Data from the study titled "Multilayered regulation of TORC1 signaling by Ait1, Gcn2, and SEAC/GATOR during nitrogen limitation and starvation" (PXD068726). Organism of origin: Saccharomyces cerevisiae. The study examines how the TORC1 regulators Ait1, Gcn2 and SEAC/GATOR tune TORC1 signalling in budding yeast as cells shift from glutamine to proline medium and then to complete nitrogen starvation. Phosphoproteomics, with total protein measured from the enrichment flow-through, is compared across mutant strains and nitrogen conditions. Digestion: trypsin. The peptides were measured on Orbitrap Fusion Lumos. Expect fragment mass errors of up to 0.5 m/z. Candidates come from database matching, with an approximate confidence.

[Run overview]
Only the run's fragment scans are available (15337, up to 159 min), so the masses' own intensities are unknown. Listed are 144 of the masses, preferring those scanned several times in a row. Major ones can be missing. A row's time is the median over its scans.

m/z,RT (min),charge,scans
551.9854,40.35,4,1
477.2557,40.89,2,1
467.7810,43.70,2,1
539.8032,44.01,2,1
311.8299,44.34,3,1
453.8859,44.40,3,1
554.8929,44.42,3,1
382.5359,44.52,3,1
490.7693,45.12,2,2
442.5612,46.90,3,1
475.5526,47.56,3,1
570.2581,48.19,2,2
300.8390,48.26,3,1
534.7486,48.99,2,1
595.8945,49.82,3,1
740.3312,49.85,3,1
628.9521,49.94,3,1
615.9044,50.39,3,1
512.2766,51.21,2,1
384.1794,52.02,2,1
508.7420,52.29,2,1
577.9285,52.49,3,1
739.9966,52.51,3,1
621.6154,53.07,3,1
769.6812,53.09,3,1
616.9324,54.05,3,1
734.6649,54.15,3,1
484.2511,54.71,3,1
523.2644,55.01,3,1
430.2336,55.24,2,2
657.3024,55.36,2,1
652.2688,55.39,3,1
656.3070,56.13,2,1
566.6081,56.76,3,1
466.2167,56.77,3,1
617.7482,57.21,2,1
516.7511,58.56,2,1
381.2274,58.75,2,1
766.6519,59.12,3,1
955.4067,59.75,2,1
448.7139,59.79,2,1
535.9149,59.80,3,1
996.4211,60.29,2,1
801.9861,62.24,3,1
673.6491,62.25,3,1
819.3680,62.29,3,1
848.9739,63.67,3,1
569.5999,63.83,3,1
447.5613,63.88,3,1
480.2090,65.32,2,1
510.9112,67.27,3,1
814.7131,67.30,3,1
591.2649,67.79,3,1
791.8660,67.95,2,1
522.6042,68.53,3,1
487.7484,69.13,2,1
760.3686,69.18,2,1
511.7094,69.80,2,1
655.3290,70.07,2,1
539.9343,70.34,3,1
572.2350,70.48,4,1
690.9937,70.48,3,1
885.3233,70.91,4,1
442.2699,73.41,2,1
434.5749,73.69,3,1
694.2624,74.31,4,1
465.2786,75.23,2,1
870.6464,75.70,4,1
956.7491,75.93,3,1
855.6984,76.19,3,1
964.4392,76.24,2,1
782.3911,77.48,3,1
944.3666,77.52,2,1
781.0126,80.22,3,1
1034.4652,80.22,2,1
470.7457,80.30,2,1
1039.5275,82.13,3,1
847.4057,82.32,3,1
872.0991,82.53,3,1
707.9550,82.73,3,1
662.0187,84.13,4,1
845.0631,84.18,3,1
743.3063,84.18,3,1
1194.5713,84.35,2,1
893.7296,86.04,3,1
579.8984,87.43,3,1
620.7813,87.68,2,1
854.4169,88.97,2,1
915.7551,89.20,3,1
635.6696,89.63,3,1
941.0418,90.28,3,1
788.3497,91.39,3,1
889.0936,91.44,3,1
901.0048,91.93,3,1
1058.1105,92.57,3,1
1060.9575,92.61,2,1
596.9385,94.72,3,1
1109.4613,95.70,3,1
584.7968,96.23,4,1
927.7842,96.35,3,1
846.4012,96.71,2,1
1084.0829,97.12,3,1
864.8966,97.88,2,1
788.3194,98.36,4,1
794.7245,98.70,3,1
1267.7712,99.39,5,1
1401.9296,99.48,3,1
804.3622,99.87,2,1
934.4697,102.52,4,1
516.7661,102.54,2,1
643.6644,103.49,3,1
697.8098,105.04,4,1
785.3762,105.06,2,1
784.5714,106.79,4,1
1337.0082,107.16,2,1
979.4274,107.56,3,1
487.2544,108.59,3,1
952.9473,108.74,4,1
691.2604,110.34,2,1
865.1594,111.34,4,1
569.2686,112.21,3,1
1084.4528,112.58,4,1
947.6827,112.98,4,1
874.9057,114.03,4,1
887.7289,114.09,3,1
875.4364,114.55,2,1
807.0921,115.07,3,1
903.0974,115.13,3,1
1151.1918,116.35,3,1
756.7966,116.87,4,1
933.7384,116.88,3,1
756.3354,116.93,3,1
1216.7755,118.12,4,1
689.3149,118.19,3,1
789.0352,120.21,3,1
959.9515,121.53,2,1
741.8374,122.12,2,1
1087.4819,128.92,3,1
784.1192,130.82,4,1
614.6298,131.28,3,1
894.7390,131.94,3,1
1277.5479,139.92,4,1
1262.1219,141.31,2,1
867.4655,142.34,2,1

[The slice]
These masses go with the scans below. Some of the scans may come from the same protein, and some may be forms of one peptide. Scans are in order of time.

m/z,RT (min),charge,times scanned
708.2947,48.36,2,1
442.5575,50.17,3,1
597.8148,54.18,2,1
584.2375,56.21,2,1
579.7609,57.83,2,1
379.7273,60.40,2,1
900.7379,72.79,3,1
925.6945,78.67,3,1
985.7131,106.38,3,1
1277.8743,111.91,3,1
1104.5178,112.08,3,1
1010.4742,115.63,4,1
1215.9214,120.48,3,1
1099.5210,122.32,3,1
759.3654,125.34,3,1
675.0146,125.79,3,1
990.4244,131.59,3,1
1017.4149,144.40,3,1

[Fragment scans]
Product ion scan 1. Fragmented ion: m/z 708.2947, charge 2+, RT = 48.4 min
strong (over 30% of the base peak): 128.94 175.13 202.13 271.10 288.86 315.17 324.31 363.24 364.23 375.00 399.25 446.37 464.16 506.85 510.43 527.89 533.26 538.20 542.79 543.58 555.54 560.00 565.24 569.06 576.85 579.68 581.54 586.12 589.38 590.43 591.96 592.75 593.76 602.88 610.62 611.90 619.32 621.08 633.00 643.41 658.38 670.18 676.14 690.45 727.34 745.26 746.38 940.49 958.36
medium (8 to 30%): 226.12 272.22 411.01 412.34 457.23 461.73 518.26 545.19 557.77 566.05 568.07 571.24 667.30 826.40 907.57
Rank 1: SNSANVSS[Phospho]PESEK - moderate; SNSANVS[Phospho]SPESEK - very weak
Interpreted peaks (first sequence):
b_2	202.13
b_3-18	271.10
y_3	363.24
b_5-17	457.23
y_5-18	571.24
y_5	589.38
y_5+i	590.43
y_6-98	658.38
b_9-98	826.40

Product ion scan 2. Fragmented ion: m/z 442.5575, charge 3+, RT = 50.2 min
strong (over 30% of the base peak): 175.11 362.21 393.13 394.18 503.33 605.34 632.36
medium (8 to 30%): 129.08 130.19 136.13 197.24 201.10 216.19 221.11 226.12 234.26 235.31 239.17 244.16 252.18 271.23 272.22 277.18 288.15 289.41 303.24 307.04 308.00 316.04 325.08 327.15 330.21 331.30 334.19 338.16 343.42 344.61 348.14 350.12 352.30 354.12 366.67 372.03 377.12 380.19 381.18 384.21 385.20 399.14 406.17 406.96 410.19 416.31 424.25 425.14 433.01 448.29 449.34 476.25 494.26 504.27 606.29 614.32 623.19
Rank 1: EIHNEAESQLR - very strong
Interpreted peaks:
y_1	175.11
y_2-17	271.23
y_2	288.15
y_6^2 or a_3	352.30
b_3-18 or y_9^3	362.21
b_3	380.19
y_3	416.31
b_4-18	476.25
b_4	494.26
y_4	503.33
y_4+i	504.27
b_5-18	605.34
y_5	632.36

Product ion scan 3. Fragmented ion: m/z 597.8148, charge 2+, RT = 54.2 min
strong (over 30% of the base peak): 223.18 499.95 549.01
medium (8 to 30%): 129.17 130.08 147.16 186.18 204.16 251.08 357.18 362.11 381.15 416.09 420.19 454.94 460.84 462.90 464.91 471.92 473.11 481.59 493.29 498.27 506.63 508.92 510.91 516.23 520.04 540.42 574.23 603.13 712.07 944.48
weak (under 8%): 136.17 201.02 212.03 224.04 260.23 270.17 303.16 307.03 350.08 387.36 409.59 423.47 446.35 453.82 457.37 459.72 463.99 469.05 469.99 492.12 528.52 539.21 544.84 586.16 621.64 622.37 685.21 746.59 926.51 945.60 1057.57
Rank 1: HIELQTGPDGK - very strong
Interpreted peaks:
y_1-18	129.17
y_1	147.16
y_2-18	186.18
y_2	204.16
a_2	223.18
b_2	251.08
b_3-18	362.11
y_4	416.09
y_5 or y_9^2	473.11
b_4	493.29
y_6	574.23
y_7-17	685.21
y_9-18	926.51
y_9	944.48
y_9+i	945.60
y_10	1057.57

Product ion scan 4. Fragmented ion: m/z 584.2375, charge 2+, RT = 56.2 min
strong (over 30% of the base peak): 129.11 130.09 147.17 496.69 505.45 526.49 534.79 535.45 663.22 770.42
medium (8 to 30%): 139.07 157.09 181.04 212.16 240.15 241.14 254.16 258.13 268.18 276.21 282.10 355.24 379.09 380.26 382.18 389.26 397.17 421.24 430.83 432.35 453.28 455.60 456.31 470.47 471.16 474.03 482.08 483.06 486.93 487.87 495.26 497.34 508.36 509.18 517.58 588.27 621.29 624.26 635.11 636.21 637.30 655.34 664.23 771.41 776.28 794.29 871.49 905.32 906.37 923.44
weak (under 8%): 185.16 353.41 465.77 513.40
Rank 1: [Acetyl]-S[Phospho]STDEHIEK - moderate; [Acetyl]-SS[Phospho]TDEHIEK - very weak
Interpreted peaks (first sequence):
y_1-18	129.11
y_1	147.17
y_2	276.21
y_3	389.26
y_4-18	508.36
b_4	513.40
y_4	526.49
parent-98^2	534.79
b_5-18	624.26
y_5	655.34
y_6	770.42
y_6+i	771.41
b_7-98	794.29
y_7	871.49
b_8-98	923.44

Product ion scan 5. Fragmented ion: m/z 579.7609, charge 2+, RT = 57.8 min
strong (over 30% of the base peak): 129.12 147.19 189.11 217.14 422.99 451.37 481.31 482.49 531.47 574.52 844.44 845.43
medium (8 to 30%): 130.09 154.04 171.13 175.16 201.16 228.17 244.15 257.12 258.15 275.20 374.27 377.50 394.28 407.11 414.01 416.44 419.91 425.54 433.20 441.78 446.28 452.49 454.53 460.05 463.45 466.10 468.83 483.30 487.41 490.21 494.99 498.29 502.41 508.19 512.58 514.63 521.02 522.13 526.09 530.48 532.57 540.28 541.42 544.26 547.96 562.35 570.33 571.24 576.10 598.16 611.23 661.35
Rank 1: SEGS[Phospho]GSSLVQK - strong
Interpreted peaks:
y_1-18	129.12
y_1	147.19
a_2	189.11
b_2	217.14
y_2	275.20
y_3	374.27
y_9-98^2 or b_4-18	422.99
y_4	487.41
b_5	498.29
y_5	574.52
y_6	661.35
y_9-98	844.44
y_9-98+i	845.43

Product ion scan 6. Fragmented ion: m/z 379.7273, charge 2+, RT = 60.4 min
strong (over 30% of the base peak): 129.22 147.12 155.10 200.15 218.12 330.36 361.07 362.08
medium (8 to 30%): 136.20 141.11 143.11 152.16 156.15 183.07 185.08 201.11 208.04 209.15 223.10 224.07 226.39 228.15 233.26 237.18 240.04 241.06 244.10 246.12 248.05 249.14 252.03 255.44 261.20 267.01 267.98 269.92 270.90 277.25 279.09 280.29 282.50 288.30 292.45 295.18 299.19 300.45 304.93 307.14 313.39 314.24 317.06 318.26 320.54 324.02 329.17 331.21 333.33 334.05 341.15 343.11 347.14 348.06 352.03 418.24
Rank 1: NLLAEAK - weak; QVIAEAK - very weak
Interpreted peaks (first sequence):
y_1-18	129.22
y_1	147.12
a_2	200.15
y_2	218.12
b_2	228.15
b_3	341.15
y_3	347.14
y_4	418.24

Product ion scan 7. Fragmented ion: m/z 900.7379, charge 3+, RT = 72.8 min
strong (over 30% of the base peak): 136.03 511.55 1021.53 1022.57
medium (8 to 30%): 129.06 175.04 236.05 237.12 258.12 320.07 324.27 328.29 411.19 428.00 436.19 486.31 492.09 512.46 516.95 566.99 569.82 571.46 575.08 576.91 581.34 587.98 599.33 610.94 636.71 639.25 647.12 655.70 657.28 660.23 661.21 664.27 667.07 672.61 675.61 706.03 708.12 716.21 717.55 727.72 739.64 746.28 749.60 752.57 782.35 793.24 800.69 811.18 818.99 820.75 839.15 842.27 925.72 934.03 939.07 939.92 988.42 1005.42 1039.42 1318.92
Rank 1: HDASSS[Phospho]PSSSPSSSPSIPNNDAVHVR picked at isotope +1 - very weak; HDAS[Phospho]SSPSSSPSSSPSIPNNDAVHVR picked at isotope +1 - very weak; HDASS[Phospho]SPSSSPSSSPSIPNNDAVHVR picked at isotope +1 - very weak; HDASSSPSSS[Phospho]PSSSPSIPNNDAVHVR picked at isotope +1 - very weak
Interpreted peaks (first sequence):
y_1	175.04
b_3 or b_6-18^2	324.27
b_4 or y_3	411.19
y_9^2 or b_11-98^2	511.55
y_5	581.34
b_7-98	664.27
b_15^2	739.64
y_16^2	839.15
b_10-18	1005.42
y_9	1021.53
y_9+i	1022.57

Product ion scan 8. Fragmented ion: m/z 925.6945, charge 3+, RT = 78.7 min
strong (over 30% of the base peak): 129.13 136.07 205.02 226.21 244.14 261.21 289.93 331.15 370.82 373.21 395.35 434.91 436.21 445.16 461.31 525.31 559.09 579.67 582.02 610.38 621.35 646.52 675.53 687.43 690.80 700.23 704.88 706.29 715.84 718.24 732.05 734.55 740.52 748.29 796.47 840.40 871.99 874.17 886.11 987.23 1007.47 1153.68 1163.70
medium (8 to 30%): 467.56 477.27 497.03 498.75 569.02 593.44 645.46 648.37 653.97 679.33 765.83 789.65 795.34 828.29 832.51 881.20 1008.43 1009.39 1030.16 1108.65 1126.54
Rank 1: S[Phospho]YTEFDDNEDDDNKGDSASETVNK - weak; SY[Phospho]TEFDDNEDDDNKGDSASETVNK - very weak; SYT[Phospho]EFDDNEDDDNKGDSASETVNK - very weak
Interpreted peaks (first sequence):
y_1-18	129.13
imm. Y	136.07
y_2	261.21
b_2	331.15
y_4	461.31
y_14^2	740.52
y_7	748.29
a_6	795.34
b_7-98	840.40
y_10	1007.47
y_10+i	1008.43

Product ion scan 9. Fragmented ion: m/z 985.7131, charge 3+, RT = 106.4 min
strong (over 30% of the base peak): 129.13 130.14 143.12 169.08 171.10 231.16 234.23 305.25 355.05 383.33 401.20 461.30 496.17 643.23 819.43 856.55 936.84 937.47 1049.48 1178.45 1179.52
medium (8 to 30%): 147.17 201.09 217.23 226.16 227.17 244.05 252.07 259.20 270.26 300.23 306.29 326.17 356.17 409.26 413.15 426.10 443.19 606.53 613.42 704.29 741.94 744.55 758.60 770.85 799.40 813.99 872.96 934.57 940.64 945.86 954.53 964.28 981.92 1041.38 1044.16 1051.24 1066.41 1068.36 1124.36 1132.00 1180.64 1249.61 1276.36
Rank 1: GLETIDNGAES[Phospho]S[Phospho]ENEAEDDDNEGVASK - strong; GLET[Phospho]IDNGAES[Phospho]SENEAEDDDNEGVASK - very weak
Interpreted peaks (first sequence):
y_1-18	129.13
a_2	143.12
y_1	147.17
b_2	171.10
y_2-17	217.23
y_5^2	231.16
y_2	234.23
b_3	300.23
y_3	305.25
b_4	401.20
y_5	461.30
y_7	704.29
y_8	819.43
y_9	934.57
y_10	1049.48
y_11	1178.45
y_12	1249.61

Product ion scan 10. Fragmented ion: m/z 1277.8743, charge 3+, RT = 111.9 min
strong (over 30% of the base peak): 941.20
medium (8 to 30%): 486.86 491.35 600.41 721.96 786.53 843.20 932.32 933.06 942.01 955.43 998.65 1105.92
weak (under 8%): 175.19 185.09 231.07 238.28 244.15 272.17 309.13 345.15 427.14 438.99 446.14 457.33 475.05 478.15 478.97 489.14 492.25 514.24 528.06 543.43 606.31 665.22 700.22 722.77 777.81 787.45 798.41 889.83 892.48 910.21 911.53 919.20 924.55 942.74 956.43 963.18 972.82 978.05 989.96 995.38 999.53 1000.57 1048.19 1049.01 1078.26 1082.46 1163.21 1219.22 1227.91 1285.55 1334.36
Rank 1: DDNEGEDDEEDDEDDVDPVIENENIPLRDTTNR - very strong
Interpreted peaks:
y_1	175.19
b_2	231.07
y_2-17	272.17
b_3	345.15
y_8^2	486.86
y_4	491.35
y_4+i	492.25
y_10^2	600.41
y_5	606.31
y_12^2	721.96
y_13^2	786.53
y_14^2	843.20
y_15^2	892.48
y_16-18^2 or y_16-17^2	932.32
y_16^2	941.20
y_8-17	955.43
y_8-17+i	956.43
y_17^2	998.65
y_18^2	1048.19
y_19^2	1105.92

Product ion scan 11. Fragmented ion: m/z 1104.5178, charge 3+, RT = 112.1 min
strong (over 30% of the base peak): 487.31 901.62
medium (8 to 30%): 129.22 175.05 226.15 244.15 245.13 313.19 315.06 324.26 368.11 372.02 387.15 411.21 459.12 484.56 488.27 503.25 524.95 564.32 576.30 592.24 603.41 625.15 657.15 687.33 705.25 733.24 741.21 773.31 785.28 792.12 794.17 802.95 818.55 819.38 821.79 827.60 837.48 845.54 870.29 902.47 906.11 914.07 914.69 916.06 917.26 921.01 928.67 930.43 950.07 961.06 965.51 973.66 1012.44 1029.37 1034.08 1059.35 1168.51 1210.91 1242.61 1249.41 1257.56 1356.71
Rank 1: GASPS[Phospho]PIIISGSSSTSPSGPSSSSTNPM[Oxidation]GIPTNR - weak; GAS[Phospho]PSPIIISGSSSTSPSGPSSSSTNPM[Oxidation]GIPTNR - very weak; GASPSPIIISGSSSTSPSGPSSSS[Phospho]TNPM[Oxidation]GIPTNR - very weak
Interpreted peaks (first sequence):
y_1	175.05
y_4^2	244.15
b_4	313.19
y_3-18	372.02
y_4	487.31
y_4+i	488.27
b_7-98	592.24
y_6	657.15
b_8-98	705.25
b_8-18	785.28
y_18^2 or y_8	901.62
b_29^2	1356.71

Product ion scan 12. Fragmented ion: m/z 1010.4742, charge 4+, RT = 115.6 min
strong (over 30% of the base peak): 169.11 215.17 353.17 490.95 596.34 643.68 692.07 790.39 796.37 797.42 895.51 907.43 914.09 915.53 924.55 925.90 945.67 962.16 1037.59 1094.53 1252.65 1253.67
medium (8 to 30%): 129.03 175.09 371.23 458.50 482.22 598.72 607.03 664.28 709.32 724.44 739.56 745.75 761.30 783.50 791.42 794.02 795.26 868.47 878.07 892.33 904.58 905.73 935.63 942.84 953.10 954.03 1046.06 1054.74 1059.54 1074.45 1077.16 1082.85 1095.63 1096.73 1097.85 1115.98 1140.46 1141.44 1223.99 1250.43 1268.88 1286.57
Rank 1: EIQEALS[Phospho]EKPTREPT[Phospho]PS[Phospho]VKTEPVGTGLQSYLEER - very weak; EIQEALS[Phospho]EKPTREPT[Phospho]PSVKT[Phospho]EPVGTGLQSYLEER - very weak; EIQEALS[Phospho]EKPT[Phospho]REPT[Phospho]PSVKTEPVGTGLQSYLEER - very weak; EIQEALSEKPTREPT[Phospho]PS[Phospho]VKT[Phospho]EPVGTGLQSYLEER - very weak
Interpreted peaks (first sequence):
y_1	175.09
a_2	215.17
b_3-18	353.17
b_3	371.23
b_4-18	482.22
y_18^3	692.07
y_5	709.32
y_6	796.37
y_6+i	797.42
y_7-17	907.43
y_7	924.55
b_15^2	935.63
y_24^3	945.67
y_8	1037.59
y_9	1094.53
y_9+i	1095.63
y_11	1252.65
y_11+i	1253.67

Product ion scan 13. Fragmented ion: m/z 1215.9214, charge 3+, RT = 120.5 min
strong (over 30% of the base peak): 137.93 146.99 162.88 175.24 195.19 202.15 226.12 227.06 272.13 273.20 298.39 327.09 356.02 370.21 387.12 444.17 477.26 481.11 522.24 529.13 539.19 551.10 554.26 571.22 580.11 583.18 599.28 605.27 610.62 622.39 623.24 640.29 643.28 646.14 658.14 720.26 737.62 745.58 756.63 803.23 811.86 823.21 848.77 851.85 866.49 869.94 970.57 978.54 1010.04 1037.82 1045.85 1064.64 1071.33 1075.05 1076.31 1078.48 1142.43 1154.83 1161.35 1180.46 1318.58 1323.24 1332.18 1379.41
Rank 1: NSNAASNNIPSAYAELHTEGNSIESLIKPPSS[Phospho]PR - moderate; NSNAASNNIPSAYAELHTEGNSIESLIKPPS[Phospho]SPR - very weak
Interpreted peaks (first sequence):
y_1	175.24
b_2	202.15
y_2	272.13
b_4	387.12
y_5	623.24
y_6	720.26
b_21^2	1078.48
y_24^2	1332.18

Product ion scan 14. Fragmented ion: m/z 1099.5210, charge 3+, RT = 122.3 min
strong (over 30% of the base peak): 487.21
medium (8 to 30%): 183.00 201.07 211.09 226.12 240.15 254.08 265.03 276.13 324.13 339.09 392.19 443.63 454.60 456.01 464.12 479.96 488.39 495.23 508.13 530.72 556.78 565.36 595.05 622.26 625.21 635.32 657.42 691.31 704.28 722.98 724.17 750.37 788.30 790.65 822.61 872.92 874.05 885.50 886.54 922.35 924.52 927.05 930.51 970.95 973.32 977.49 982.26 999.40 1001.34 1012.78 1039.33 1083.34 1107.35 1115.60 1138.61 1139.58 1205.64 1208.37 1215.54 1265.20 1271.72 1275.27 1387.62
Rank 1: GASPSPIIISGSSSTS[Phospho]PSGPSSSSTNPMGIPTNR picked at isotope +1 - very weak; GASPS[Phospho]PIIISGSSSTSPSGPSSSSTNPMGIPTNR picked at isotope +1 - very weak; GAS[Phospho]PSPIIISGSSSTSPSGPSSSSTNPMGIPTNR picked at isotope +1 - very weak; GASPSPIIISGSSSTSPSGPSSS[Phospho]STNPMGIPTNR picked at isotope +1 - very weak
Interpreted peaks (first sequence):
y_4	487.21
y_4+i	488.39
y_6	657.42
y_7	788.30
y_8	885.50
b_20^2	924.52
y_19^2	977.49
y_9	999.40
b_27-98^2	1205.64

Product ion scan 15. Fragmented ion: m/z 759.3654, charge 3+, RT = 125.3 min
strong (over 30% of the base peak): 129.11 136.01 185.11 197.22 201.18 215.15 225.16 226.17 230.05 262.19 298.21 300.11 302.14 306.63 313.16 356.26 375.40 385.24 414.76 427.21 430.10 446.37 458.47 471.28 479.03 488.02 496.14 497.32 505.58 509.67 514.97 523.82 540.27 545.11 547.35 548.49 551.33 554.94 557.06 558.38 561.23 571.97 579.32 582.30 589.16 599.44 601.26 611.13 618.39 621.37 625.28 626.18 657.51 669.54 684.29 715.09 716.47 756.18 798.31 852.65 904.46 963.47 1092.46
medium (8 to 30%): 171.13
Rank 1: EIDPSQTTQLAGMDVEDALDK - strong
Interpreted peaks:
a_2	215.15
y_2	262.19
y_3	375.40
y_4	446.37
y_5	561.23
y_11^2	582.30
b_12^2	621.37
y_8	904.46
y_10	1092.46

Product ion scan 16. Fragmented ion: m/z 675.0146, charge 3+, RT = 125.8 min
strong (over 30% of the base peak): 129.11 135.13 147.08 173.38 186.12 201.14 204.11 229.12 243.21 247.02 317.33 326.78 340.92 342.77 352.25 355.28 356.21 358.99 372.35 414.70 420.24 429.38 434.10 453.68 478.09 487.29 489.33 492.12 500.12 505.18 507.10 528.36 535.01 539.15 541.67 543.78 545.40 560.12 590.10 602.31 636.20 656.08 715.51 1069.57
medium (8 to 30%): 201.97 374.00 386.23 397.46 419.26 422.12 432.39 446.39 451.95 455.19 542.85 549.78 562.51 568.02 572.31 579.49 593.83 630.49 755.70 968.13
Rank 1: DLVGGKS[Phospho]TVQNEILGDLGK - weak; DLVGGKST[Phospho]VQNEILGDLGK - very weak
Interpreted peaks (first sequence):
y_1-18	129.11
y_1	147.08
y_2-18	186.12
a_2	201.14
y_2	204.11
b_2	229.12
y_3	317.33
y_4	432.39
y_5	489.33
y_10^2	543.78
y_6	602.31
y_7	715.51

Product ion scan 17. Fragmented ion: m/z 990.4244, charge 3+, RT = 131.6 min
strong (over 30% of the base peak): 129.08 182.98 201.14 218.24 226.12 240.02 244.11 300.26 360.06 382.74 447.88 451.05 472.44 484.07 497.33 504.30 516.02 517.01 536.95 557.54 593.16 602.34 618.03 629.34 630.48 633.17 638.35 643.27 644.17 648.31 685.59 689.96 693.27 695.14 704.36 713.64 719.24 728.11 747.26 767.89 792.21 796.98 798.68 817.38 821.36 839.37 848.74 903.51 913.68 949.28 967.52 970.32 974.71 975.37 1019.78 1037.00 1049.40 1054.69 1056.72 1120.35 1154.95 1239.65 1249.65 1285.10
Rank 1: KPSSAFESDC[Carbamidomethyl]S[Phospho]DTEVETELEMVAEKA - weak; KPSSAFESDC[Carbamidomethyl]SDT[Phospho]EVETELEMVAEKA - very weak; KPSSAFES[Phospho]DC[Carbamidomethyl]SDTEVETELEMVAEKA - very weak
Interpreted peaks (first sequence):
y_2	218.24
b_2	226.12
y_6	648.31
b_7	747.26
b_9	949.28
y_10	1120.35
y_11	1249.65

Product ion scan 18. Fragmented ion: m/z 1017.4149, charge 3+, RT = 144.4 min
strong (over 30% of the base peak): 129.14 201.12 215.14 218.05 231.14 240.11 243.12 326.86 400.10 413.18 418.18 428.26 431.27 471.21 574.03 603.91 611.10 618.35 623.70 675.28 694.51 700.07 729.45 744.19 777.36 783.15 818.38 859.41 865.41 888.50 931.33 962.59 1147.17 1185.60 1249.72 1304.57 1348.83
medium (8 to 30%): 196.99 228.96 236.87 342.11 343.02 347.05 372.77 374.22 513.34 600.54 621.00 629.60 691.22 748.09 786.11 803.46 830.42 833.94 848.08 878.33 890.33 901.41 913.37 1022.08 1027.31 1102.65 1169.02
Rank 1: KPSSAFES[Phospho]DC[Carbamidomethyl]S[Phospho]DTEVETELEMVAEKA picked at isotope +1 - weak; KPSSAFESDC[Carbamidomethyl]S[Phospho]DT[Phospho]EVETELEMVAEKA picked at isotope +1 - very weak; KPSSAFES[Phospho]DC[Carbamidomethyl]SDT[Phospho]EVETELEMVAEKA picked at isotope +1 - very weak; KPSSAFESDC[Carbamidomethyl]S[Phospho]DTEVET[Phospho]ELEMVAEKA picked at isotope +1 - very weak
Interpreted peaks (first sequence):
y_2	218.05
y_3	347.05
b_7^2	374.22
b_4	400.10
y_4	418.18
b_5	471.21
b_6	618.35
b_11-98^2	629.60
y_7	777.36
y_8	890.33
y_16^2 or b_9-98	931.33
y_11	1249.72
y_12	1348.83

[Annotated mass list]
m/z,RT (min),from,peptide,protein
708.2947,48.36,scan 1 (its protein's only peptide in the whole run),SNSANVSS[Phospho]PESEK (site uncertain),ITC1 (rests on one peptide)
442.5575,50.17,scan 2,EIHNEAESQLR,FAS2
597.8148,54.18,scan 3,HIELQTGPDGK,URA2
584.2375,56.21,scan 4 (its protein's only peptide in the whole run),[Acetyl]-S[Phospho]STDEHIEK (site uncertain),PDR12 (rests on one peptide)
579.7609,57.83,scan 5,SEGS[Phospho]GSSLVQK,RPC53
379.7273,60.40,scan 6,NLLAEAK (only a guess),-
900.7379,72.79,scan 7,HDASSS[Phospho]PSSSPSSSPSIPNNDAVHVR picked at isotope +1 (only a guess),"ZDS1, if the peptide is right"
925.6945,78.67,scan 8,S[Phospho]YTEFDDNEDDDNKGDSASETVNK (site uncertain),ZDS1
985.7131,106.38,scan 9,GLETIDNGAES[Phospho]S[Phospho]ENEAEDDDNEGVASK (site uncertain),RPC53
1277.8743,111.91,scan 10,DDNEGEDDEEDDEDDVDPVIENENIPLRDTTNR,RRB1
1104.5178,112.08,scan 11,GASPS[Phospho]PIIISGSSSTSPSGPSSSSTNPM[Oxidation]GIPTNR (only a guess),"HPC2, if the peptide is right"
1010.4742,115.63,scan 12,EIQEALS[Phospho]EKPTREPT[Phospho]PS[Phospho]VKTEPVGTGLQSYLEER (only a guess),"RPC53, if the peptide is right"
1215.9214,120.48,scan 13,NSNAASNNIPSAYAELHTEGNSIESLIKPPSS[Phospho]PR (site uncertain),HPC2
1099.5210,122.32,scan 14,GASPSPIIISGSSSTS[Phospho]PSGPSSSSTNPMGIPTNR picked at isotope +1 (only a guess),"HPC2, if the peptide is right"
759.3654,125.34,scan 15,EIDPSQTTQLAGMDVEDALDK,FAS2
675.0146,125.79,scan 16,DLVGGKS[Phospho]TVQNEILGDLGK (site uncertain),FAS2
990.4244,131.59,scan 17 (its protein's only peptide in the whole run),KPSSAFESDC[Carbamidomethyl]S[Phospho]DTEVETELEMVAEKA (site uncertain),YEH1 (rests on one peptide)
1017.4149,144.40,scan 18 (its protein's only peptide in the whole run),KPSSAFES[Phospho]DC[Carbamidomethyl]S[Phospho]DTEVETELEMVAEKA picked at isotope +1 (only a guess),"YEH1, if the peptide is right (rests on one peptide)"

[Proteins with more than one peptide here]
- Scans 2, 15 and 16: 3 peptides of Fatty acid synthase subunit alpha (FAS2, P19097). These scans cover residues 174-192, 587-607 and 1492-1502 of its 1887 residues.
- Scans 5 and 9: 2 peptides of DNA-directed RNA polymerase III subunit RPC4 (RPC53, P25441). These scans cover residues 116-153 of its 422 residues. Scan 12 may belong here too.